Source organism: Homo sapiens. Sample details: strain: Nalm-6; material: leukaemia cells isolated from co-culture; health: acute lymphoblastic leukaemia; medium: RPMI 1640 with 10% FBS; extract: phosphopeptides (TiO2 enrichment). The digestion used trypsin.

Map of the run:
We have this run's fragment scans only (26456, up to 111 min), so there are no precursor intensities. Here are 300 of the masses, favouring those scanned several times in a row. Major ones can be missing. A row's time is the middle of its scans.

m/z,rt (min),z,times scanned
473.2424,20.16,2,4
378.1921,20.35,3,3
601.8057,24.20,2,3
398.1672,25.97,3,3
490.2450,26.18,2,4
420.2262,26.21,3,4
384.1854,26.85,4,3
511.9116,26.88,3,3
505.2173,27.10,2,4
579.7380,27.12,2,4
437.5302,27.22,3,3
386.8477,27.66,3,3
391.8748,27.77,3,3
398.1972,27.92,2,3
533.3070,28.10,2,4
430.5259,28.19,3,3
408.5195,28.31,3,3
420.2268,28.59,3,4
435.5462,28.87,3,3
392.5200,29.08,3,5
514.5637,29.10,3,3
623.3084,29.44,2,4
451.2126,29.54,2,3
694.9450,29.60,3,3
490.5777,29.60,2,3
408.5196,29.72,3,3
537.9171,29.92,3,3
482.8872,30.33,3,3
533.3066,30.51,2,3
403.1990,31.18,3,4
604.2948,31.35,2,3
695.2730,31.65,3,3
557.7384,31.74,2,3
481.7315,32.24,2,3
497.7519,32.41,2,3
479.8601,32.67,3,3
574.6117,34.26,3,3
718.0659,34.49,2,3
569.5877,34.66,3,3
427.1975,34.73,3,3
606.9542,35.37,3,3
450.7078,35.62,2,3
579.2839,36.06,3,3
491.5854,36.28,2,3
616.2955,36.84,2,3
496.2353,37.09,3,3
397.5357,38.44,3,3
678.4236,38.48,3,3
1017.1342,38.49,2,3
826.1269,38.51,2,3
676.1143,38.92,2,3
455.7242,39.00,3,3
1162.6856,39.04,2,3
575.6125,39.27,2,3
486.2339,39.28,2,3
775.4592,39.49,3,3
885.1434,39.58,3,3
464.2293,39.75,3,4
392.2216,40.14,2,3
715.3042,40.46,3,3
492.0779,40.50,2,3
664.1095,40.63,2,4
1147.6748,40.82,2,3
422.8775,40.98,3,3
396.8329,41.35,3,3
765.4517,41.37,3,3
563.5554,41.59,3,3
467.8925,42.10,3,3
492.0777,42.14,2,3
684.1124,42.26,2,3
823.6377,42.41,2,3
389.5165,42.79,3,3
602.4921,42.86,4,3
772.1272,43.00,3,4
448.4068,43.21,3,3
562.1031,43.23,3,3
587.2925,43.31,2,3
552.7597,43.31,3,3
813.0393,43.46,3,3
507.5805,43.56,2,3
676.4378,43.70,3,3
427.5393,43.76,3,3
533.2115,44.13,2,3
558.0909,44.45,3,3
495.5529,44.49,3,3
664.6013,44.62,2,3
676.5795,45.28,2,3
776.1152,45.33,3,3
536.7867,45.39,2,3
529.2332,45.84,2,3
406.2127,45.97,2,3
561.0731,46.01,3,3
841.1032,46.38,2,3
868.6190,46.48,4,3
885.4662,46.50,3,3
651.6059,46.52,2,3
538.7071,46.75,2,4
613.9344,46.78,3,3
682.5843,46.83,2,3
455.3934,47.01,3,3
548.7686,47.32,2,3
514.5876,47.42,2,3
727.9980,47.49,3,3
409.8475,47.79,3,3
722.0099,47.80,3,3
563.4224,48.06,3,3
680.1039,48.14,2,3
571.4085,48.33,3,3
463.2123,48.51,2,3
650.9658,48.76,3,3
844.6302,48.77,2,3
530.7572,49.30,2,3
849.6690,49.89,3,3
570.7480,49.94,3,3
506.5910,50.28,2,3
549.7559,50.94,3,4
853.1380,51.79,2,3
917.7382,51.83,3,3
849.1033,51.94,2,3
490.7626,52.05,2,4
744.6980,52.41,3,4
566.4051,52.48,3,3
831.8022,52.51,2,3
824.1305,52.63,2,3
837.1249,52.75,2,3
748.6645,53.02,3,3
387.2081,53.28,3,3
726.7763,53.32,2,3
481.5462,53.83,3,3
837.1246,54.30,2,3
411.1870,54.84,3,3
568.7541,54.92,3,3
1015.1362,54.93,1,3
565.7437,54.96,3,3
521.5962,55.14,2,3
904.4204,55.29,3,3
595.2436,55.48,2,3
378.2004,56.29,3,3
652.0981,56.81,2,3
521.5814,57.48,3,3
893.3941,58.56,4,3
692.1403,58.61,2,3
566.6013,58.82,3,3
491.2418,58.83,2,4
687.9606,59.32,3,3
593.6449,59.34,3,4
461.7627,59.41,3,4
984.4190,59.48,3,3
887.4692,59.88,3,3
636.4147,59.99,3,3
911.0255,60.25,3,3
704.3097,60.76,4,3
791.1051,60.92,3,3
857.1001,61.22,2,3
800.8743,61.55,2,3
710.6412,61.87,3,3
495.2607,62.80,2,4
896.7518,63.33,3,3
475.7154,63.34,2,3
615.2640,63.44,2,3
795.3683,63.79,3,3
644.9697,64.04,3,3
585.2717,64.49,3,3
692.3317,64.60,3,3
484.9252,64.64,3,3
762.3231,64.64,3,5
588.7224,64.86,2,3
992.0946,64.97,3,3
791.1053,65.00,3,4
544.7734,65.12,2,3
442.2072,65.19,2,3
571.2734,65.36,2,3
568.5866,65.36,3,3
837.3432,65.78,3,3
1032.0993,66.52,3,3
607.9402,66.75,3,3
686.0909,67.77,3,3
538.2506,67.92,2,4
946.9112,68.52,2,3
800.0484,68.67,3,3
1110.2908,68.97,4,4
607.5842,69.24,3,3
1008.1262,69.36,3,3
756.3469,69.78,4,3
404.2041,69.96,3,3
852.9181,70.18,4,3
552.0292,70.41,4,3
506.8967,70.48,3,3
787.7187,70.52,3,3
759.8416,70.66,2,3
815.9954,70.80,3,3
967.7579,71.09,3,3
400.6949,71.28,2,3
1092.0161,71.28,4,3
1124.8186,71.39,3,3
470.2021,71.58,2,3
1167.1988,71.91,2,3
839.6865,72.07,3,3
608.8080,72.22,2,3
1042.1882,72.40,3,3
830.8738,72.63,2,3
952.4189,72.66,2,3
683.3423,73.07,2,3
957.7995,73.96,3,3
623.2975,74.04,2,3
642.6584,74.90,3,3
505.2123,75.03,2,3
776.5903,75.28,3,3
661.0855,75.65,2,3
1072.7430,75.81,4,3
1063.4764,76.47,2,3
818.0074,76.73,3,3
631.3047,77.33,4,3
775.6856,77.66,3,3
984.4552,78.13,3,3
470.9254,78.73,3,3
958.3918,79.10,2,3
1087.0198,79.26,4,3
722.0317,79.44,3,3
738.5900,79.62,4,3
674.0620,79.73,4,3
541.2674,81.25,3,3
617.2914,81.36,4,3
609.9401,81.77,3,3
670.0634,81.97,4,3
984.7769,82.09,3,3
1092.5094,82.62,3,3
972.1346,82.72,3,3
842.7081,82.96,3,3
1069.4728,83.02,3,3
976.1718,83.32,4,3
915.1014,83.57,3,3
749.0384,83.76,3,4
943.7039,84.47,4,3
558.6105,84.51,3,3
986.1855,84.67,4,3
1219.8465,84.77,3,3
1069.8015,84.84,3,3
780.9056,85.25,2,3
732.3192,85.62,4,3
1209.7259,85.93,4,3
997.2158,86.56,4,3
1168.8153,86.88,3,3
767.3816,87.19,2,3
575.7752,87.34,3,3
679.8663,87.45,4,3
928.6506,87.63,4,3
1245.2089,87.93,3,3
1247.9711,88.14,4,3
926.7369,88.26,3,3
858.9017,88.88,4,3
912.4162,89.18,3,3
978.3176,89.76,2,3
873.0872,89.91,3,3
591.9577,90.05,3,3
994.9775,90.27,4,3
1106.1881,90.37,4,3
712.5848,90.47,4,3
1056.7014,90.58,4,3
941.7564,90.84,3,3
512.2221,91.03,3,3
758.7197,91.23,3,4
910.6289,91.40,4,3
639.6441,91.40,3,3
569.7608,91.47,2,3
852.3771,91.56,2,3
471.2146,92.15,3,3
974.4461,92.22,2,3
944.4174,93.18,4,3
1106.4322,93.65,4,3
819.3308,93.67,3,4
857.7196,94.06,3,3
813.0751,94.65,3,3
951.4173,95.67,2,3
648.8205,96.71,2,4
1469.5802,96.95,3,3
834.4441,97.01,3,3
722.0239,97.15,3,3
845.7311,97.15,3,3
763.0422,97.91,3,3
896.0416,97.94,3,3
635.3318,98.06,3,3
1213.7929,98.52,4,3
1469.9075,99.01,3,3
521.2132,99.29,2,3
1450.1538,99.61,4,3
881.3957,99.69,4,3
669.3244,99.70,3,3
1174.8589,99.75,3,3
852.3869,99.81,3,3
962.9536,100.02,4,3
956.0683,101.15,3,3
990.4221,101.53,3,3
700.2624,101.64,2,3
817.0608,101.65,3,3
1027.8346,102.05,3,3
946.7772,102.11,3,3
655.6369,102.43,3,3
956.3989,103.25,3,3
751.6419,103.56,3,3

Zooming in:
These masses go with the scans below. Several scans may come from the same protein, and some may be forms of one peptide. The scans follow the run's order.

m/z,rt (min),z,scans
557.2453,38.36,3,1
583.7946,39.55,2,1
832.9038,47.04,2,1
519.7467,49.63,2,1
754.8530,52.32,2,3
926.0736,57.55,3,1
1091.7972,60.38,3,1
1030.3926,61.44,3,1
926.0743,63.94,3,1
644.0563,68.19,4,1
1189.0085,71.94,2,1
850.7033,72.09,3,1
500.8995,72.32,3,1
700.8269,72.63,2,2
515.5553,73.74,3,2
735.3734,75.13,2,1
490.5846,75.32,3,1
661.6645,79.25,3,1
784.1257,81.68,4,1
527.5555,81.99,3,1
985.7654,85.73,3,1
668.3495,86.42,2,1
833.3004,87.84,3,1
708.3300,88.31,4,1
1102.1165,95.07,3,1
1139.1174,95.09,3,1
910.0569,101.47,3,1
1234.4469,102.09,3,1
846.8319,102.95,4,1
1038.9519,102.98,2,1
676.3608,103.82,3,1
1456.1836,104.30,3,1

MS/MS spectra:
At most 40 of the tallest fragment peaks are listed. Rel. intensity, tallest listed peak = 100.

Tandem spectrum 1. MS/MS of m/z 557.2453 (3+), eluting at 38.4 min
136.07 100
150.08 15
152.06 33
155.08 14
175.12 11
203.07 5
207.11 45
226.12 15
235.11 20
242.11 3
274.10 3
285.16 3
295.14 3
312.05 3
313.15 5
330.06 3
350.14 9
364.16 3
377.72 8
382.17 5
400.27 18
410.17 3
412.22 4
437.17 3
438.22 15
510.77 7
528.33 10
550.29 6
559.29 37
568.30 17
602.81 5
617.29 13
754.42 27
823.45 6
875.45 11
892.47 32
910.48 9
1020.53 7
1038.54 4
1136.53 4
Ions assigned: 175.12 (y1 +R); 400.27 (y3 +PK); 528.33 (y4 +Q); 754.42 (y6 +PE); 377.72 (y6 2+); 617.29 (y11 2+); 235.11 (b2 +YA); 350.14 (b3 +D); 437.17 (b4 +S); 823.45 (y7-H3PO4); 412.22 (y7-H3PO4 2+); 910.48 (y8-H3PO4); 1038.54 (y10-H3PO4); 568.30 (y11-H3PO4 2+); 207.11 (a2); 155.08 (int(PG)); 203.07 (int(DS)); 226.12 (int(QP)); 242.11 (int(SPG)); 274.10 (int(ADS)); 313.15 (int(SPGA)); 136.07 (Y immonium)
Leading candidate: YADSPGASS[+79.9663]PEQPKR (near certain)
Source protein: ETS-related transcription factor Elf-1 (ELF1, P32519)

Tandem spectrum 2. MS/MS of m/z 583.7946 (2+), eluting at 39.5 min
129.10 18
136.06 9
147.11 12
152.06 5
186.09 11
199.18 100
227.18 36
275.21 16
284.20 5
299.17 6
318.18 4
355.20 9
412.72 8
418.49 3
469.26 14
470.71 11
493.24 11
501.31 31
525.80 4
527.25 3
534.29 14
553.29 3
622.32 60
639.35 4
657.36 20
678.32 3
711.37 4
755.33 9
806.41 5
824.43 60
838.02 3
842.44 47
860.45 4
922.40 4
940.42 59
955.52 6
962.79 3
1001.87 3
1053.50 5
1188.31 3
Ions assigned: 147.11 (y1 +K); 275.21 (y2 +K); 501.31 (y4 +PE); 755.33 (y6 +SS[+79.9663]); 940.42 (y8 +GQ); 470.71 (y8 2+); 1053.50 (y9 +L); 527.25 (y9 2+); 227.18 (b2 +IL); 284.20 (b3 +G); 129.10 (y1-H2O); 657.36 (y6-H3PO4); 842.44 (y8-H3PO4); 922.40 (y8-H2O); 955.52 (y9-H3PO4); 199.18 (a2); 186.09 (int(GQ)); 299.17 (int(LGQ)); 355.20 (int(PEK))
Leading candidate: ILGQSS[+79.9663]PEKK (likely); ILGQS[+79.9663]SPEKK (long shot)
Positional isomers that this scan does not fully resolve.
Source protein: AT-rich interactive domain-containing protein 4A (ARID4A, P29374)

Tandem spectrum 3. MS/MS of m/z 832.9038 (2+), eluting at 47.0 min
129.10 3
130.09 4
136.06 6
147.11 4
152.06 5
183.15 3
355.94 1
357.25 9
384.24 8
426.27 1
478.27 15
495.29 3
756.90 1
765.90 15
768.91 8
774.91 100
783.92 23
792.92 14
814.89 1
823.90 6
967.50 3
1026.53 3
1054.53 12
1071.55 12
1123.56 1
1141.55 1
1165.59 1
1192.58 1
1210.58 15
Ions assigned: 147.11 (y1 +K); 357.25 (y3 +PI); 384.24 (b3 +RIN); 967.50 (b10); 1054.53 (b11 +S); 129.10 (y1-H2O); 130.09 (y1-NH3); 426.27 (y4-H3PO4); 1123.56 (b12-H2O); 1210.58 (b13-H3PO4); 1026.53 (a11); 783.92 (precursor-H3PO4 2+); 823.90 (precursor-H2O 2+)
Leading candidate: RINPPSSGGTSSS[+79.9663]PIK (very likely)
Source protein: POU domain, class 2, transcription factor 1 (POU2F1, P14859)

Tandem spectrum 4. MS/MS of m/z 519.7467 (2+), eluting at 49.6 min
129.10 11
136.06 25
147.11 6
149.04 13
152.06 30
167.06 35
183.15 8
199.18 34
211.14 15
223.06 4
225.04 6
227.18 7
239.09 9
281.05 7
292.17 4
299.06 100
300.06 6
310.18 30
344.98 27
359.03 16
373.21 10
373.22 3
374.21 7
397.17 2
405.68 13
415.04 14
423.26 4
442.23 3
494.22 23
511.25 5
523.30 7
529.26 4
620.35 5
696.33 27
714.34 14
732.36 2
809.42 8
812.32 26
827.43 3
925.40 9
Ions assigned: 147.11 (y1 +K); 373.21 (y3 +PE); 812.32 (y7); 925.40 (y8 +L); 227.18 (b2 +IL); 129.10 (y1-H2O); 442.23 (y4-H3PO4); 529.26 (y5-H3PO4); 714.34 (y7-H3PO4); 827.43 (y8-H3PO4); 199.18 (a2)
Leading candidate: ILGQSS[+79.9663]PEK (very likely); ILGQS[+79.9663]SPEK (long shot)
Positional isomers that this scan does not fully resolve.
Source protein: AT-rich interactive domain-containing protein 4A (ARID4A, P29374)

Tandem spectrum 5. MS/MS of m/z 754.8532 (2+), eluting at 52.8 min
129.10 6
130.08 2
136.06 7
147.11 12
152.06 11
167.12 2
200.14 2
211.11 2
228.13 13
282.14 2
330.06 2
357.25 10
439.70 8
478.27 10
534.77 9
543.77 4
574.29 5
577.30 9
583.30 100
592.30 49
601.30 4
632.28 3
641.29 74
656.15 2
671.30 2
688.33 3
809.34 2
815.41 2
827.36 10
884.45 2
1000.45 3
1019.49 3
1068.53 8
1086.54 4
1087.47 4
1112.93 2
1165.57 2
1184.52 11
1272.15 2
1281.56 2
Compared with scan 3, this peptide measures about 156.10 Da lighter. Shared peaks include scan 3's y1 and y3. Moved by the same mass: scan 3's b3 to 228.13 (b2 here).
Ions assigned: 147.11 (y1 +K); 357.25 (y3 +PI); 1000.45 (y10); 1087.47 (y11 +S); 1184.52 (y12 +P); 1281.56 (y13 +P); 641.29 (y13 2+); 228.13 (b2 +IN); 129.10 (y1-H2O); 130.08 (y1-NH3); 1086.54 (y12-H3PO4); 543.77 (y12-H3PO4 2+); 592.30 (y13-H3PO4 2+); 632.28 (y13-H2O 2+); 211.11 (b2-NH3); 200.14 (a2); 282.14 (int(PPS))
Leading candidate: INPPSSGGTSSS[+79.9663]PIK (toss-up); INPPSSGGTSS[+79.9663]SPIK (long shot); INPPSSGGTS[+79.9663]SSPIK (long shot); INPPSSGGT[+79.9663]SSSPIK (long shot)
Positional isomers that this scan does not fully resolve.
Source protein: POU domain, class 2, transcription factor 1 (POU2F1, P14859)

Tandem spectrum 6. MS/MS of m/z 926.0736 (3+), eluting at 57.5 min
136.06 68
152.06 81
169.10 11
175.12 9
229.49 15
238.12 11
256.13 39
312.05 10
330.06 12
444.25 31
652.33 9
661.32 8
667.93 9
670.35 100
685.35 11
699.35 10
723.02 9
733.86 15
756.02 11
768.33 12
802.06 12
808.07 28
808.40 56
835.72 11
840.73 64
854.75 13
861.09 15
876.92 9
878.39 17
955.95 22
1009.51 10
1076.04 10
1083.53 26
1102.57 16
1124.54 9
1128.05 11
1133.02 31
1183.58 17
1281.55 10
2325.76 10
Ions assigned: 175.12 (y1 +R); 768.33 (y6); 256.13 (b3 +SAP); 1102.57 (b12); 699.35 (b15 2+ +SAH); 444.25 (y4-H3PO4); 670.35 (y6-H3PO4); 1281.55 (y12-H3PO4); 1133.02 (y22-H3PO4 2+); 238.12 (b3-H2O); 733.86 (b16-H3PO4 2+); 955.95 (b21-H3PO4 2+)
Leading candidate: SAPASPNHAGVLSAHS[+79.9663]SGAQTPESLS[+79.9663]R (long shot); SAPASPNHAGVLSAHS[+79.9663]SGAQTPES[+79.9663]LSR (long shot); SAPASPNHAGVLSAHSSGAQT[+79.9663]PESLS[+79.9663]R (long shot); SAPASPNHAGVLSAHSSGAQT[+79.9663]PES[+79.9663]LSR (long shot)
Positional isomers that this scan does not fully resolve.
Source protein: Forkhead box protein K2 (FOXK2, Q01167)

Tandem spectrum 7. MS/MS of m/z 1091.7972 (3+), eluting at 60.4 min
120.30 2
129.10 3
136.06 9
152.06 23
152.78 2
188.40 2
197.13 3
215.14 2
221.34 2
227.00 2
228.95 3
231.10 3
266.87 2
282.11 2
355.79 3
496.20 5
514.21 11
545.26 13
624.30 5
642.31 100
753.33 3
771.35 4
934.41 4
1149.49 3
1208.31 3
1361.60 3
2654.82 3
Ions assigned: 545.26 (y5); 642.31 (y6 +P); 771.35 (y7 +E); 934.41 (y8 +Y); 1149.49 (y10 +TN); 1361.60 (y12 +PD); 215.14 (b2 +IT); 129.10 (y1-H2O); 624.30 (y6-H2O); 753.33 (y7-H2O); 197.13 (b2-H2O); 231.10 (int(TE)); 496.20 (int(PPGED))
Leading candidate: ITETGAVKPTGEC[+57.0215]SGEQS[+79.9663]PDTNYEPPGEDK (toss-up); ITETGAVKPTGEC[+57.0215]S[+79.9663]GEQSPDTNYEPPGEDK (long shot); ITET[+79.9663]GAVKPTGEC[+57.0215]SGEQSPDTNYEPPGEDK (long shot)
Positional isomers that this scan does not fully resolve.
Source protein: Centromere protein F (CENPF, P49454), if the peptide is right

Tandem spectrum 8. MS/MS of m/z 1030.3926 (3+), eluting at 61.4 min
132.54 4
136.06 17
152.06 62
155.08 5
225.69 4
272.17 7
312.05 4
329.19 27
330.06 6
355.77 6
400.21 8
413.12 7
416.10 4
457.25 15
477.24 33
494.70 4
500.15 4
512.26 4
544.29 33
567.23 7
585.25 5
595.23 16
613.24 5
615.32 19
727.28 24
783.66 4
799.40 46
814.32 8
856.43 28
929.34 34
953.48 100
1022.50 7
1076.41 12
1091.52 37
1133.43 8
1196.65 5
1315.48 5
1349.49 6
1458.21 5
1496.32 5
Ions assigned: 272.17 (y2 +PR); 329.19 (y3 +G); 457.25 (y4 +Q); 544.29 (y5 +S); 615.32 (y6 +A); 799.40 (y8 +PS); 400.21 (y8 2+); 856.43 (y9 +G); 953.48 (y10 +P); 477.24 (y10 2+); 413.12 (b3 +HC[+57.0215]D); 500.15 (b4 +S); 613.24 (b5 +I); 727.28 (b6 +N); 814.32 (b7 +S); 929.34 (b8 +D); 1076.41 (b9 +F); 1133.43 (b10 +G); 567.23 (b10 2+); 1349.49 (b12 +SE); 1022.50 (y11-H3PO4); 595.23 (b5-H2O); 585.25 (a5); 155.08 (int(PG))
Leading candidate: HC[+57.0215]DSINSDFGSESGGC[+57.0215]GDSS[+79.9663]PGPSASQGPR (very likely); HC[+57.0215]DSINSDFGSESGGC[+57.0215]GDS[+79.9663]SPGPSASQGPR (long shot)
Positional isomers that this scan does not fully resolve.
Source protein: Serine/threonine-protein kinase Nek9 (NEK9, Q8TD19)

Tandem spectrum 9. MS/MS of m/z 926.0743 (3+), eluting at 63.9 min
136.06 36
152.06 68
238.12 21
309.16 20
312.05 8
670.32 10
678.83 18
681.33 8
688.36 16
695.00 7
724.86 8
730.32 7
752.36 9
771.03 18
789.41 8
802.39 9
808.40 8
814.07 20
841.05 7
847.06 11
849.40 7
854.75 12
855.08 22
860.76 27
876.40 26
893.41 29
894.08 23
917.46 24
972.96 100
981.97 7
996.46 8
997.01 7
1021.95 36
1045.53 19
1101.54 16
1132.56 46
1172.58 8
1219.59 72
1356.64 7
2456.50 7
Ions assigned: 688.36 (y6); 789.41 (y7 +T); 917.46 (y8 +Q); 1045.53 (y10 +GA); 1132.56 (y11 +S); 1219.59 (y12 +S); 1356.64 (y13 +H); 678.83 (y13 2+); 670.32 (y13-NH3 2+); 238.12 (b3-H3PO4); 309.16 (b4-H3PO4); 730.32 (b15-H3PO4 2+); 893.41 (precursor-H3PO4 3+)
Leading candidate: S[+79.9663]APAS[+79.9663]PNHAGVLSAHSSGAQTPESLSR (likely); S[+79.9663]APASPNHAGVLS[+79.9663]AHSSGAQTPESLSR (long shot); SAPAS[+79.9663]PNHAGVLS[+79.9663]AHSSGAQTPESLSR (long shot)
Positional isomers that this scan does not fully resolve.
Source protein: Forkhead box protein K2 (FOXK2, Q01167)

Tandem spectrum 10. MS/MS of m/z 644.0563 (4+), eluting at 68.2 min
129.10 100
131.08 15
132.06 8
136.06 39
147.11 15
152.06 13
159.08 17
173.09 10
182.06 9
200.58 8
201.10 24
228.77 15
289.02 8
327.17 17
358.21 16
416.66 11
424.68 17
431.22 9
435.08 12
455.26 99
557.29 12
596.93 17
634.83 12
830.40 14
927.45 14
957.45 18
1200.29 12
Ions assigned: 147.11 (y1 +K); 131.08 (y2 2+ +N); 358.21 (y3 +P); 455.26 (y4 +P); 424.68 (y7 2+ +S[+79.9663]PE); 557.29 (b5); 957.45 (b9); 129.10 (y1-H2O)
Leading candidate: GKEELAEAEIIKDSPDS[+79.9663]PEPPNK (likely); GKEELAEAEIIKDS[+79.9663]PDSPEPPNK (long shot)
Positional isomers that this scan does not fully resolve.
Source protein: Integrator complex subunit 13 (INTS13, Q9NVM9)

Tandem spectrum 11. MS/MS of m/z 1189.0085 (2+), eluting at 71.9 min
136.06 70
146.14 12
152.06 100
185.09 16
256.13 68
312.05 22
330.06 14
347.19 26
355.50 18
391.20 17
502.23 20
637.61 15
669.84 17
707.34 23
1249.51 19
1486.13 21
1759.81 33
Ions assigned: 347.19 (y3 +AEK); 185.09 (b2 +SP); 256.13 (b3 +A); 1759.81 (y17-H3PO4); 502.23 (b5-H2O)
Leading candidate: SPAYTPQNLDSESESGS[+79.9663]SIAEK (long shot); SPAYTPQNLDSESES[+79.9663]GSSIAEK (long shot); SPAYTPQNLDSES[+79.9663]ESGSSIAEK (long shot); SPAYTPQNLDSESESGSS[+79.9663]IAEK (long shot)
Positional isomers that this scan does not fully resolve.
Source protein: Mediator of RNA polymerase II transcription subunit 1 (MED1, Q15648), if the peptide is right

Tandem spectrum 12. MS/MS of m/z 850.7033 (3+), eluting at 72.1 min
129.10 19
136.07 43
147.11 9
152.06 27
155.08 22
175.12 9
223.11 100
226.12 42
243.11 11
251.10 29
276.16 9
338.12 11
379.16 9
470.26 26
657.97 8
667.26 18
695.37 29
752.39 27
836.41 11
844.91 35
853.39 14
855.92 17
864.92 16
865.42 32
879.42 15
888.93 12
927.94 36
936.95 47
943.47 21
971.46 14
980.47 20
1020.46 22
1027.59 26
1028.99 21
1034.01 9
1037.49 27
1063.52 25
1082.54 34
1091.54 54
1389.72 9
Ions assigned: 147.11 (y1 +K); 276.16 (y2 +E); 853.39 (y7); 1063.52 (y9 +PL); 1389.72 (y12 +GIR); 695.37 (y12 2+); 251.10 (b2 +SY); 379.16 (b3 +Q); 129.10 (y1-H2O); 844.91 (y15-H3PO4 2+); 936.95 (y17-H3PO4 2+); 980.47 (y18-H3PO4 2+); 1020.46 (y18-H2O 2+); 1037.49 (y19-H3PO4 2+); 223.11 (a2)
Leading candidate: SYQNSPSS[+79.9663]DDGIRPLPEYSTEK (likely); SYQNSPS[+79.9663]SDDGIRPLPEYSTEK (long shot)
Positional isomers that this scan does not fully resolve.
Source protein: Mediator of RNA polymerase II transcription subunit 1 (MED1, Q15648)

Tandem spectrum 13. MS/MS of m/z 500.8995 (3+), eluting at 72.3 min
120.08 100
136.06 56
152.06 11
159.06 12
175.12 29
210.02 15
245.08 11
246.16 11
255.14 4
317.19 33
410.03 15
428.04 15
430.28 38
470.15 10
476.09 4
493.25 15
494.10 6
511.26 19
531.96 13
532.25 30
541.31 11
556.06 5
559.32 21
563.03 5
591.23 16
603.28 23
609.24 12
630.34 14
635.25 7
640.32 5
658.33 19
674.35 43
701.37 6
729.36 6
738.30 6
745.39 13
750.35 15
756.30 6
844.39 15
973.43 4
Ions assigned: 175.12 (y1 +R); 246.16 (y2 +A); 317.19 (y3 +A); 430.28 (y4 +L); 559.32 (y5 +E); 674.35 (y6 +D); 745.39 (y7 +A); 609.24 (b5); 756.30 (b6 +F); 541.31 (y5-H2O); 511.26 (b5-H3PO4); 591.23 (b5-H2O); 658.33 (b6-H3PO4); 738.30 (b6-H2O); 729.36 (b7-H3PO4); 844.39 (b8-H3PO4); 973.43 (b9-H3PO4); 245.08 (int(DE)); 120.08 (F immonium)
Leading candidate: S[+79.9663]RPTSFADELAAR (likely); SRPT[+79.9663]SFADELAAR (long shot)
Positional isomers that this scan does not fully resolve.
Source protein: WASH complex subunit 2A (WASHC2A, Q641Q2) (or a close relative)

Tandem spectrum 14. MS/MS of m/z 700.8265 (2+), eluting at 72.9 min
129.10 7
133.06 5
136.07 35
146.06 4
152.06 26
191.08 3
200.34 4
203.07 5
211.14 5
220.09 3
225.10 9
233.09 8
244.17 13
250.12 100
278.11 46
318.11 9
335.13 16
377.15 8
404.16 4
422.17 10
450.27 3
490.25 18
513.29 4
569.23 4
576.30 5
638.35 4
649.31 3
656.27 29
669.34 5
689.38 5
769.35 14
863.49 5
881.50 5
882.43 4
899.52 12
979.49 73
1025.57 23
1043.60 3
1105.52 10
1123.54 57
Ions assigned: 244.17 (y2 +PK); 569.23 (y5 +GST[+79.9663]); 656.27 (y6 +S); 769.35 (y7 +I); 882.43 (y8 +L); 979.49 (y9 +P); 490.25 (y9 2+); 1123.54 (y11 +GS); 278.11 (b2 +NY); 335.13 (b3 +G); 422.17 (b4 +S); 129.10 (y1-H2O); 1025.57 (y11-H3PO4); 1105.52 (y11-H2O); 513.29 (y11-H3PO4 2+); 318.11 (b3-NH3); 404.16 (b4-H2O); 250.12 (a2); 211.14 (int(PL))
Leading candidate: NYGSPLISGST[+79.9663]PK (likely); NYGSPLISGS[+79.9663]TPK (long shot)
Positional isomers that this scan does not fully resolve.
Source protein: Mediator of RNA polymerase II transcription subunit 1 (MED1, Q15648)

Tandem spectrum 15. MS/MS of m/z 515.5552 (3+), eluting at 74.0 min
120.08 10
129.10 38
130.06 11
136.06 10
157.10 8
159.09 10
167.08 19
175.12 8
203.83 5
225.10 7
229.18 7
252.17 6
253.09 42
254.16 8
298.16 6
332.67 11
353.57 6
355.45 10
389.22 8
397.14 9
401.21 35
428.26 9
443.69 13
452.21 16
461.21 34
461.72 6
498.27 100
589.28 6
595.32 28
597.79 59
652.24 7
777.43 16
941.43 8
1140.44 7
Ions assigned: 175.12 (y1 +R); 401.21 (y3 +PE); 498.27 (y4 +P); 595.32 (y5 +P); 298.16 (y5 2+); 253.09 (b2 +DH); 397.14 (b4 +GS); 332.67 (y6-H3PO4 2+); 777.43 (y7-H3PO4); 389.22 (y7-H3PO4 2+); 597.79 (y11-H3PO4 2+); 652.24 (b6-H2O); 225.10 (a2); 159.09 (W immonium)
Leading candidate: DHGSWSLS[+79.9663]PPPER (near certain)
Source protein: Serine/threonine-protein kinase 11-interacting protein (STK11IP, Q8N1F8)

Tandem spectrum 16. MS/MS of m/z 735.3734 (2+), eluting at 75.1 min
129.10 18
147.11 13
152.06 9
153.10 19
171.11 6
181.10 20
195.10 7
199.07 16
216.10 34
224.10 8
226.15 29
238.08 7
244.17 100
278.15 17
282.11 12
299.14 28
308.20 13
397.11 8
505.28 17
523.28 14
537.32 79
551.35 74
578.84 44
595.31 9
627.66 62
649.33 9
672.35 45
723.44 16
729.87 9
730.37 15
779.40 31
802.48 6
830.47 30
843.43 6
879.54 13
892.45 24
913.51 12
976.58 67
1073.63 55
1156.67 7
Ions assigned: 147.11 (y1 +K); 244.17 (y2 +P); 551.35 (y5 +PPI); 723.44 (y7 +AT); 976.58 (y10 +PGV); 1073.63 (y11 +P); 537.32 (y11 2+); 216.10 (b2 +SQ); 397.11 (b3 +T[+79.9663]); 129.10 (y1-H2O); 1156.67 (y12-H3PO4); 578.84 (y12-H3PO4 2+); 199.07 (b2-NH3); 299.14 (b3-H3PO4); 649.33 (b7-H3PO4); 171.11 (int(VA)); 308.20 (int(PPI)); 523.28 (int(PPGVAT))
Leading candidate: SQT[+79.9663]PPGVATPPIPK (near certain)
Source protein: Mediator of RNA polymerase II transcription subunit 1 (MED1, Q15648)

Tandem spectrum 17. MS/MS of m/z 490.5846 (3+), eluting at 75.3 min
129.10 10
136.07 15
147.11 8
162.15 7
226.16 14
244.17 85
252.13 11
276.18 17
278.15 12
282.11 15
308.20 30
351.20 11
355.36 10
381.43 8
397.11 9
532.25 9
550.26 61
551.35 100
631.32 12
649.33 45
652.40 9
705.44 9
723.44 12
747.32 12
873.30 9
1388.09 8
The same neutral mass as scan 16, in a different charge state and at about the same time. A modification may sit on another residue here, which would move the fragments between the two sites. Shared peaks include scan 16's b3, y1, y2, y5 and y7.
Ions assigned: 147.11 (y1 +K); 244.17 (y2 +P); 551.35 (y5 +PPI); 276.18 (y5 2+); 652.40 (y6 +T); 723.44 (y7 +A); 397.11 (b3 +S[+79.9663]QT); 129.10 (y1-H2O); 226.16 (y2-H2O); 705.44 (y7-H2O); 550.26 (b6-H3PO4); 649.33 (b7-H3PO4); 252.13 (int(PPG)); 308.20 (int(PPI)); 351.20 (int(PPGV))
Leading candidate: S[+79.9663]QTPPGVATPPIPK (likely); SQT[+79.9663]PPGVATPPIPK (long shot)
Positional isomers that this scan does not fully resolve.
Source protein: Mediator of RNA polymerase II transcription subunit 1 (MED1, Q15648)

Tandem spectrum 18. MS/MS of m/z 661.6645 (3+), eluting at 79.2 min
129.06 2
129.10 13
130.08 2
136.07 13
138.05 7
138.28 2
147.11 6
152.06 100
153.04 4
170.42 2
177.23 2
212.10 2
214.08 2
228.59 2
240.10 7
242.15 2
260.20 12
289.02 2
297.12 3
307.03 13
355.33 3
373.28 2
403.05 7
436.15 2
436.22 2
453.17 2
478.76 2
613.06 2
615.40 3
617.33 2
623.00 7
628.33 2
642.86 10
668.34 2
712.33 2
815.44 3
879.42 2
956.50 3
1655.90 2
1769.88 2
Ions assigned: 147.11 (y1 +K); 260.20 (y2 +L); 373.28 (y3 +I); 615.40 (y5 +EL); 129.10 (y1-H2O); 130.08 (y1-NH3); 642.86 (y12-H3PO4 2+); 240.10 (b2-NH3); 297.12 (b3-NH3)
Leading candidate: QQGSSLS[+79.9663]GSKDNVELILK (toss-up); QQGSSLSGS[+79.9663]KDNVELILK (long shot)
Positional isomers that this scan does not fully resolve.
Source protein: ARF GTPase-activating protein GIT2 (GIT2, Q14161)

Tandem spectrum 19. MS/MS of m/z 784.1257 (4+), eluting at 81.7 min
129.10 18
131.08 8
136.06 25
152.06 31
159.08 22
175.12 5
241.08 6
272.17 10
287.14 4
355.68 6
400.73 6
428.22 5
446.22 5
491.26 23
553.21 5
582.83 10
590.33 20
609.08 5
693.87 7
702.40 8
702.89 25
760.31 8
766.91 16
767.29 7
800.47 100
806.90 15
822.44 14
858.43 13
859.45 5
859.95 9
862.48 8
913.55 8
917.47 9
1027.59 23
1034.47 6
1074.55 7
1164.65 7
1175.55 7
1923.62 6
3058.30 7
Ions assigned: 175.12 (y1 +R); 491.26 (y4 +TSQ); 590.33 (y5 +V); 800.47 (y7 +PL); 400.73 (y7 2+); 913.55 (y8 +L); 1027.59 (y9 +N); 1164.65 (y10 +H); 582.83 (y10 2+); 159.08 (b2 +TG); 446.22 (b5 +SSL); 1074.55 (b10); 702.40 (y13-H3PO4 2+); 766.91 (y14-H3PO4 2+); 806.90 (y14-H2O 2+); 859.45 (y16-H3PO4 2+); 428.22 (b5-H2O); 131.08 (a2); 859.95 (y16-H3PO4 2+ isotope)
Leading candidate: TGSSLLKEEEEDGQEGS[+79.9663]IHNLPLVTSQR (very likely)
Source protein: WD repeat and HMG-box DNA-binding protein 1 (WDHD1, O75717)

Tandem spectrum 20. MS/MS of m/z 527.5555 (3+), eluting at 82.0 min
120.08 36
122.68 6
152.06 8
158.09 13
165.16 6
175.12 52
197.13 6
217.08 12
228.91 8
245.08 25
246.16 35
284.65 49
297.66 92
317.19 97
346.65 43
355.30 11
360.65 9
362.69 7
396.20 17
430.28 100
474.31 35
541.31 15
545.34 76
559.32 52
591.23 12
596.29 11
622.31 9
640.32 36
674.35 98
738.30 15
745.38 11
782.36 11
Ions assigned: 175.12 (y1 +R); 246.16 (y2 +A); 317.19 (y3 +A); 430.28 (y4 +L); 559.32 (y5 +E); 674.35 (y6 +D); 745.38 (y7 +A); 158.09 (y1-NH3); 541.31 (y5-H2O); 591.23 (b5-H3PO4); 738.30 (b6-H3PO4); 217.08 (int(DE-CO)); 245.08 (int(DE)); 120.08 (F immonium)
Leading candidate: S[+79.9663]RPTS[+79.9663]FADELAAR (toss-up); S[+79.9663]RPT[+79.9663]SFADELAAR (long shot); SRPT[+79.9663]S[+79.9663]FADELAAR (long shot)
Positional isomers that this scan does not fully resolve.
Source protein: WASH complex subunit 2A (WASHC2A, Q641Q2) (or a close relative)

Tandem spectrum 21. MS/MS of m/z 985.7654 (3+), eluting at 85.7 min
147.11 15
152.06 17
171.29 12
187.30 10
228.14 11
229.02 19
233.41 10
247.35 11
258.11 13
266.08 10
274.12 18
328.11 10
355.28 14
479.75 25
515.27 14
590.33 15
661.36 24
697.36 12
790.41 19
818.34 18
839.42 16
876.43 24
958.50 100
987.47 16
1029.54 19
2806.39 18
Ions assigned: 590.33 (y6); 661.36 (y7 +A); 790.41 (y8 +E); 958.50 (y10 +PA); 479.75 (y10 2+); 1029.54 (y11 +A); 515.27 (y11 2+)
Leading candidate: RVIGQDHDFS[+79.9663]ESSEEEAPAEASSGALR as its M+1 isotope (long shot); RVIGQDHDFSESS[+79.9663]EEEAPAEASSGALR as its M+1 isotope (long shot); RVIGQDHDFSES[+79.9663]SEEEAPAEASSGALR as its M+1 isotope (long shot)
Positional isomers that this scan does not fully resolve.
Source protein: Nuclear autoantigen Sp-100 (SP100, P23497), if the peptide is right

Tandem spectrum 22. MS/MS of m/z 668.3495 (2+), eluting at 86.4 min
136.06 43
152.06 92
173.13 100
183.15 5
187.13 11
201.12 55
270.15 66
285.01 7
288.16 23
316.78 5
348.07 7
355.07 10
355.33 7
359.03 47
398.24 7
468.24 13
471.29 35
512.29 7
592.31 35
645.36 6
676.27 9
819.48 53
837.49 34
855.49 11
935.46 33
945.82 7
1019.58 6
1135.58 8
Ions assigned: 471.29 (y4); 935.46 (y8); 468.24 (y8 2+); 1135.58 (y10 +SL); 201.12 (b2 +TV); 288.16 (b3 +S); 837.49 (y8-H3PO4); 270.15 (b3-H2O); 173.13 (a2); 676.27 (int(PLSS[+79.9663]PN))
Leading candidate: TVSLPLSS[+79.9663]PNIK (likely); TVSLPLS[+79.9663]SPNIK (long shot)
Positional isomers that this scan does not fully resolve.
Source protein: Ankyrin repeat and KH domain-containing protein 1 (ANKHD1, Q8IWZ3)

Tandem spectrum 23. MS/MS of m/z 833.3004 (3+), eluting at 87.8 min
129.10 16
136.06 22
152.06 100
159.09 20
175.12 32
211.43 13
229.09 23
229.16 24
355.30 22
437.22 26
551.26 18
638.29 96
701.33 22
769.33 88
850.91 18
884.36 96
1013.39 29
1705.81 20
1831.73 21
Ions assigned: 175.12 (y1 +R); 437.22 (y3 +FD); 551.26 (y4 +N); 638.29 (y5 +S); 769.33 (y6 +M); 884.36 (y7 +D); 229.09 (b2 +NN); 159.09 (W immonium)
Leading candidate: NNWKDWEDDS[+79.9663]DEDMSNFDR (very likely)
Source protein: Prostaglandin E synthase 3 (PTGES3, Q15185)

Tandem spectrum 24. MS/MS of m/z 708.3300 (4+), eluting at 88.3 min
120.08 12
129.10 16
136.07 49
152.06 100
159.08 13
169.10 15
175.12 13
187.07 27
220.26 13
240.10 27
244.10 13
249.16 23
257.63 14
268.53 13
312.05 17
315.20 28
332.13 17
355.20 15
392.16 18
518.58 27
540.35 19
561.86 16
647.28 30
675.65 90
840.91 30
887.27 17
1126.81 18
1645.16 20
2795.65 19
Ions assigned: 315.20 (y3 +PAK); 540.35 (y5 +PK); 332.13 (b3 +SPM[+15.9949]); 647.28 (b6 +FPA); 129.10 (y1-H2O); 120.08 (F immonium)
Leading candidate: SPM[+15.9949]FPALGEASSDDDLFQS[+79.9663]AKPKPAK (long shot); SPM[+15.9949]FPALGEAS[+79.9663]SDDDLFQSAKPKPAK (long shot); SPM[+15.9949]FPALGEASS[+79.9663]DDDLFQSAKPKPAK (long shot)
Positional isomers that this scan does not fully resolve.
Source protein: WASH complex subunit 2A (WASHC2A, Q641Q2) (or a close relative), if the peptide is right

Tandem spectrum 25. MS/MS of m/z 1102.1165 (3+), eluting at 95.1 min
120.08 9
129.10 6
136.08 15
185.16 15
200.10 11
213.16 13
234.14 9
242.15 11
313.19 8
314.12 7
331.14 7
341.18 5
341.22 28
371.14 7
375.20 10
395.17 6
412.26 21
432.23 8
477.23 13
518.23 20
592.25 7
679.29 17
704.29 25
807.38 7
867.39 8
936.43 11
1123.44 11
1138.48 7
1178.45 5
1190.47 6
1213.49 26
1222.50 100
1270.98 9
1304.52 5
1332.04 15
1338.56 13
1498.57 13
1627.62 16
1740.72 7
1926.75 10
Ions assigned: 234.14 (y2 +SK); 477.23 (y4 +NE); 592.25 (y5 +D); 679.29 (y6 +S); 807.38 (y7 +K); 936.43 (y8 +E); 1138.48 (y10 +SD); 213.16 (b2 +VL); 341.22 (b3 +Q); 412.26 (b4 +A); 129.10 (y1-H2O); 331.14 (y6-H2O 2+); 1338.56 (y12-H3PO4); 1498.57 (y13-H3PO4); 1627.62 (y14-H3PO4); 1123.44 (y20-H3PO4 2+); 1222.50 (y22-H3PO4 2+); 1304.52 (b23-H2O 2+); 185.16 (a2); 200.10 (int(QA)); 242.15 (int(LQ)); 313.19 (int(LQA)); 518.23 (int(PTGFD)); 120.08 (F immonium); 136.08 (Y immonium)
Leading candidate: VLQAMGYPTGFDADIEC[+57.0215]MS[+79.9663]SDEKSDNESK (very likely)
Source protein: Spermatid perinuclear RNA-binding protein (STRBP, Q96SI9)

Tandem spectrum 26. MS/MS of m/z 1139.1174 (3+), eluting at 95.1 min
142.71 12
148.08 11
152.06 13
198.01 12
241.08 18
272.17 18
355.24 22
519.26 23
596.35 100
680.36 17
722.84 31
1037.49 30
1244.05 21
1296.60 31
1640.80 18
Ions assigned: 272.17 (y2 +PR); 596.35 (y5 +PIN); 1037.49 (y9); 519.26 (y9 2+); 1296.60 (y11 +C[+57.0215]V)
Leading candidate: EDEES[+79.9663]NEGDSDDTDLQIFC[+57.0215]VSC[+57.0215]GHPINPR (long shot); EDEESNEGDS[+79.9663]DDTDLQIFC[+57.0215]VSC[+57.0215]GHPINPR (long shot); EDEESNEGDSDDT[+79.9663]DLQIFC[+57.0215]VSC[+57.0215]GHPINPR (long shot)
Positional isomers that this scan does not fully resolve.
Source protein: CXXC-type zinc finger protein 1 (CXXC1, Q9P0U4), if the peptide is right

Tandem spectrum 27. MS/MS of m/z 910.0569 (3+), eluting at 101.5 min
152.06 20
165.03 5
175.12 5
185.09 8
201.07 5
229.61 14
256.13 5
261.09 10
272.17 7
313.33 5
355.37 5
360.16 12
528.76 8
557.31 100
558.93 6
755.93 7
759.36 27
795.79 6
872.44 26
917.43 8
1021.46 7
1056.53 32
Ions assigned: 175.12 (y1 +R); 272.17 (y2 +P); 557.31 (y5 +PST); 759.36 (y7 +SD); 872.44 (y8 +L); 1056.53 (y10 +PS); 528.76 (y10 2+); 261.09 (b2 +ME); 360.16 (b3 +V); 185.09 (int(PS))
Leading candidate: MEVLS[+79.9663]PAS[+79.9663]PGGLSDGNPSLSDPSTPR (toss-up); MEVLS[+79.9663]PASPGGLS[+79.9663]DGNPSLSDPSTPR (long shot); MEVLSPAS[+79.9663]PGGLS[+79.9663]DGNPSLSDPSTPR (long shot)
Positional isomers that this scan does not fully resolve.
Source protein: Myb/SANT-like DNA-binding domain-containing protein 2 (MSANTD2, Q6P1R3)

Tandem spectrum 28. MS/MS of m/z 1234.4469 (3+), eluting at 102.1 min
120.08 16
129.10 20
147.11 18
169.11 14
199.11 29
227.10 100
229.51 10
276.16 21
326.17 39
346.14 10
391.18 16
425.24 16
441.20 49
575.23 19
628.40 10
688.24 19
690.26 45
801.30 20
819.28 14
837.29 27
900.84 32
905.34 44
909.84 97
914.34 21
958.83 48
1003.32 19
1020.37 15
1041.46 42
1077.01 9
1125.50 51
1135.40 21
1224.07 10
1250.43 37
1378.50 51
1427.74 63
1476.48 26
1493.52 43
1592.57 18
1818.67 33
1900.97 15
Ions assigned: 147.11 (y1 +K); 276.16 (y2 +E); 391.18 (y3 +D); 1003.32 (y8); 1476.48 (y13); 958.83 (y17 2+); 129.10 (y1-H2O); 575.23 (y5-H3PO4); 690.26 (y6-H3PO4); 905.34 (y8-H3PO4); 1020.37 (y9-H3PO4); 1135.40 (y10-H3PO4); 1250.43 (y11-H3PO4); 1378.50 (y13-H3PO4); 1493.52 (y14-H3PO4); 1592.57 (y15-H3PO4); 909.84 (y17-H3PO4 2+); 346.14 (b3-H2O); 837.29 (b7-NH3); 199.11 (int(PE-CO)); 227.10 (int(PE)); 326.17 (int(DLP)); 425.24 (int(VDLP)); 441.20 (int(PEVD)); 120.08 (F immonium)
Leading candidate: FSEMMNNMGGDEDVDLPEVDGADDDSQDS[+79.9663]DDEK (very likely)
Source protein: Prostaglandin E synthase 3 (PTGES3, Q15185)

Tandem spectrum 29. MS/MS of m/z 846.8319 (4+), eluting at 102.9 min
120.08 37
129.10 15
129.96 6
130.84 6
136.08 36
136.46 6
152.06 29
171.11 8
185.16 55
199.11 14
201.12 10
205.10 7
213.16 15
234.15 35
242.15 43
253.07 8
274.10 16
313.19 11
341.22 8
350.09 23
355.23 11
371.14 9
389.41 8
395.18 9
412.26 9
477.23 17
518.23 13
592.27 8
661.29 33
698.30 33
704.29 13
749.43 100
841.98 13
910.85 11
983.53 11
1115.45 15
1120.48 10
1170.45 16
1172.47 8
Ions assigned: 234.15 (y2 +SK); 477.23 (y4 +NE); 213.16 (b2 +VL); 341.22 (b3 +Q); 412.26 (b4 +A); 129.10 (y1-H2O); 661.29 (y6-H3PO4); 1120.48 (y10-H3PO4); 910.85 (y15-H3PO4 2+); 185.16 (a2); 313.19 (int(LQA)); 518.23 (int(PTGFD)); 120.08 (F immonium); 136.08 (Y immonium)
Leading candidate: VLQAMGYPTGFDADIEC[+57.0215]MS[+79.9663]SDEKS[+79.9663]DNESK (long shot); VLQAMGYPT[+79.9663]GFDADIEC[+57.0215]MSSDEKS[+79.9663]DNESK (long shot); VLQAMGY[+79.9663]PTGFDADIEC[+57.0215]MSSDEKS[+79.9663]DNESK (long shot); VLQAMGYPTGFDADIEC[+57.0215]MS[+79.9663]S[+79.9663]DEKSDNESK (long shot)
Positional isomers that this scan does not fully resolve.
Source protein: Spermatid perinuclear RNA-binding protein (STRBP, Q96SI9), if the peptide is right

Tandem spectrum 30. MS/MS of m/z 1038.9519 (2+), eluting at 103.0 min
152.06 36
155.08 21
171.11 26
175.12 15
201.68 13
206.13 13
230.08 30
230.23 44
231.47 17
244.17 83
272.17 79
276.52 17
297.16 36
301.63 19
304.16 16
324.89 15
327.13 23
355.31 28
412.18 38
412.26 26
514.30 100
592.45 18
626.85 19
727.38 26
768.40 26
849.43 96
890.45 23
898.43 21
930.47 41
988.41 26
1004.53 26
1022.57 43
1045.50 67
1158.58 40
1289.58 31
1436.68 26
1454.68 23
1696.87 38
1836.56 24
Ions assigned: 175.12 (y1 +R); 304.16 (y2 +E); 514.30 (y4 +PL); 988.41 (y8); 1289.58 (y11 +STL); 230.08 (b2 +DN); 327.13 (b3 +P); 727.38 (y7-H3PO4); 890.45 (y8-H3PO4); 297.16 (int(PAQ)); 412.18 (int(PAQD))
Leading candidate: DNPAQDFSTLYGSS[+79.9663]PLER (likely); DNPAQDFSTLYGS[+79.9663]SPLER (long shot)
Positional isomers that this scan does not fully resolve.
Source protein: Mediator of RNA polymerase II transcription subunit 1 (MED1, Q15648)

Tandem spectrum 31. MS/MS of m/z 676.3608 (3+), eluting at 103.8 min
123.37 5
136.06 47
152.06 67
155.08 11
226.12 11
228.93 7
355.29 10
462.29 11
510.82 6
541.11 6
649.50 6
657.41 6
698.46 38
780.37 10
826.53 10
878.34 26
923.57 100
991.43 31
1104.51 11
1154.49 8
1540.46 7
Ions assigned: 698.46 (y6); 826.53 (y8 +GA); 923.57 (y9 +P); 462.29 (y9 2+); 878.34 (b8); 991.43 (b9 +L); 1104.51 (b10 +L); 780.37 (b8-H3PO4); 155.08 (int(PG)); 226.12 (int(PGA))
Leading candidate: S[+79.9663]PRPTGSDLLPGAPILSLR (likely); SPRPT[+79.9663]GSDLLPGAPILSLR (long shot); SPRPTGS[+79.9663]DLLPGAPILSLR (long shot)
Positional isomers that this scan does not fully resolve.
Source protein: Serine/threonine-protein kinase 11-interacting protein (STK11IP, Q8N1F8)

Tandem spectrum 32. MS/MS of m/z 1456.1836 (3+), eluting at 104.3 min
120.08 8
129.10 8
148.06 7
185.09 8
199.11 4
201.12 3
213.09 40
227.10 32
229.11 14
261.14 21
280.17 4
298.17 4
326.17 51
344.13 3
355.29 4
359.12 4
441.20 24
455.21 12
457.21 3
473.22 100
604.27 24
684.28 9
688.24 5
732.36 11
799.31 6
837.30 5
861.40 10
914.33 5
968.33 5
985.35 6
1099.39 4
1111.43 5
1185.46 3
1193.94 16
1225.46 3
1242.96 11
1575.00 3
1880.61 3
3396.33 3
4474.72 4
Ions assigned: 148.06 (y1 +E); 261.14 (y2 +L); 473.22 (y4 +PD); 604.27 (y5 +M); 732.36 (y6 +K); 861.40 (y7 +E); 985.35 (b8); 1099.39 (b10 +GG); 455.21 (y4-H2O); 837.30 (b7-NH3); 968.33 (b8-NH3); 185.09 (int(PD-CO)); 199.11 (int(PE-CO)); 213.09 (int(PD)); 227.10 (int(PE)); 326.17 (int(DLP)); 344.13 (int(MPD)); 359.12 (int(GGDE)); 441.20 (int(PEVD)); 457.21 (int(MPDL)); 120.08 (F immonium)
Leading candidate: FSEMMNNMGGDEDVDLPEVDGADDDS[+79.9663]QDS[+79.9663]DDEKMPDLE (toss-up)
Source protein: Prostaglandin E synthase 3 (PTGES3, Q15185), if the peptide is right

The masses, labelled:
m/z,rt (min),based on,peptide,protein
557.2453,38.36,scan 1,YADSPGASS[+79.9663]PEQPKR,ELF1
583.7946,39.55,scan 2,ILGQSS[+79.9663]PEKK (site uncertain),ARID4A
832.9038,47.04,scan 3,RINPPSSGGTSSS[+79.9663]PIK,POU2F1
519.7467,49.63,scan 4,ILGQSS[+79.9663]PEK (site uncertain),ARID4A
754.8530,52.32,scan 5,INPPSSGGTSSS[+79.9663]PIK (site uncertain),POU2F1
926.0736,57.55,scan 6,SAPASPNHAGVLSAHS[+79.9663]SGAQTPESLS[+79.9663]R (site uncertain),FOXK2
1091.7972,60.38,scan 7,ITETGAVKPTGEC[+57.0215]SGEQS[+79.9663]PDTNYEPPGEDK (only a guess),"CENPF, if the peptide is right"
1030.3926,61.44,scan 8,HC[+57.0215]DSINSDFGSESGGC[+57.0215]GDSS[+79.9663]PGPSASQGPR (site uncertain),NEK9
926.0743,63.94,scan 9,S[+79.9663]APAS[+79.9663]PNHAGVLSAHSSGAQTPESLSR (site uncertain),FOXK2
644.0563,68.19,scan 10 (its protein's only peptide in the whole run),GKEELAEAEIIKDSPDS[+79.9663]PEPPNK (site uncertain),INTS13 (rests on one peptide)
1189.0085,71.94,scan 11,SPAYTPQNLDSESESGS[+79.9663]SIAEK (only a guess),"MED1, if the peptide is right"
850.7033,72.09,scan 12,SYQNSPSS[+79.9663]DDGIRPLPEYSTEK (site uncertain),MED1
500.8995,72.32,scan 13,S[+79.9663]RPTSFADELAAR (site uncertain),WASHC2A (or a close relative)
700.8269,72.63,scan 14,NYGSPLISGST[+79.9663]PK (site uncertain),MED1
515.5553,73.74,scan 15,DHGSWSLS[+79.9663]PPPER,STK11IP
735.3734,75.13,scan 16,SQT[+79.9663]PPGVATPPIPK,MED1
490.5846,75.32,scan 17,S[+79.9663]QTPPGVATPPIPK (site uncertain),MED1
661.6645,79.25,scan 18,QQGSSLS[+79.9663]GSKDNVELILK (site uncertain),GIT2
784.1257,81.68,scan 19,TGSSLLKEEEEDGQEGS[+79.9663]IHNLPLVTSQR,WDHD1
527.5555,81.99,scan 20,S[+79.9663]RPTS[+79.9663]FADELAAR (site uncertain),WASHC2A (or a close relative)
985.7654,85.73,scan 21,RVIGQDHDFS[+79.9663]ESSEEEAPAEASSGALR as its M+1 isotope (only a guess),"SP100, if the peptide is right"
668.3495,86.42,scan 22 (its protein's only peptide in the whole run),TVSLPLSS[+79.9663]PNIK (site uncertain),ANKHD1 (rests on one peptide)
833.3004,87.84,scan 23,NNWKDWEDDS[+79.9663]DEDMSNFDR,PTGES3
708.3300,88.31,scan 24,SPM[+15.9949]FPALGEASSDDDLFQS[+79.9663]AKPKPAK (only a guess),"WASHC2A (or a close relative), if the peptide is right"
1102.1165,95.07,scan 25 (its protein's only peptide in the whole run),VLQAMGYPTGFDADIEC[+57.0215]MS[+79.9663]SDEKSDNESK,STRBP (rests on one peptide)
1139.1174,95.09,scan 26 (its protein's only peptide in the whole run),EDEES[+79.9663]NEGDSDDTDLQIFC[+57.0215]VSC[+57.0215]GHPINPR (only a guess),"CXXC1, if the peptide is right (rests on one peptide)"
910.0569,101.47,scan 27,MEVLS[+79.9663]PAS[+79.9663]PGGLSDGNPSLSDPSTPR (site uncertain),MSANTD2
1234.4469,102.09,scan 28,FSEMMNNMGGDEDVDLPEVDGADDDSQDS[+79.9663]DDEK,PTGES3
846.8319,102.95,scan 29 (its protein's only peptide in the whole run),VLQAMGYPTGFDADIEC[+57.0215]MS[+79.9663]SDEKS[+79.9663]DNESK (only a guess),"STRBP, if the peptide is right (rests on one peptide)"
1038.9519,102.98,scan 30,DNPAQDFSTLYGSS[+79.9663]PLER (site uncertain),MED1
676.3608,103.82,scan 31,S[+79.9663]PRPTGSDLLPGAPILSLR (site uncertain),STK11IP
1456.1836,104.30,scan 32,FSEMMNNMGGDEDVDLPEVDGADDDS[+79.9663]QDS[+79.9663]DDEKMPDLE (uncertain),"PTGES3, if the peptide is right"

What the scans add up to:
- Scans 2 and 4: 2 peptides of AT-rich interactive domain-containing protein 4A (ARID4A, P29374). These scans cover residues 859-868 of its 1257 residues.
- Scans 3 and 5: 2 peptides of POU domain, class 2, transcription factor 1 (POU2F1, P14859). These scans cover residues 436-451 of its 743 residues.
- Scans 12, 14, 16, 17 and 30: 4 peptides of Mediator of RNA polymerase II transcription subunit 1 (MED1, Q15648). These scans cover residues 651-668, 1049-1062, 1430-1442 and 1475-1496 of its 1581 residues. Scan 11 may belong here too.
- Scans 15 and 31: 2 peptides of Serine/threonine-protein kinase 11-interacting protein (STK11IP, Q8N1F8). These scans cover residues 599-617 and 770-782 of its 1088 residues.
- Scans 23 and 28: 2 peptides of Prostaglandin E synthase 3 (PTGES3, Q15185). These scans cover residues 104-155 of its 160 residues. Scan 32 may belong here too.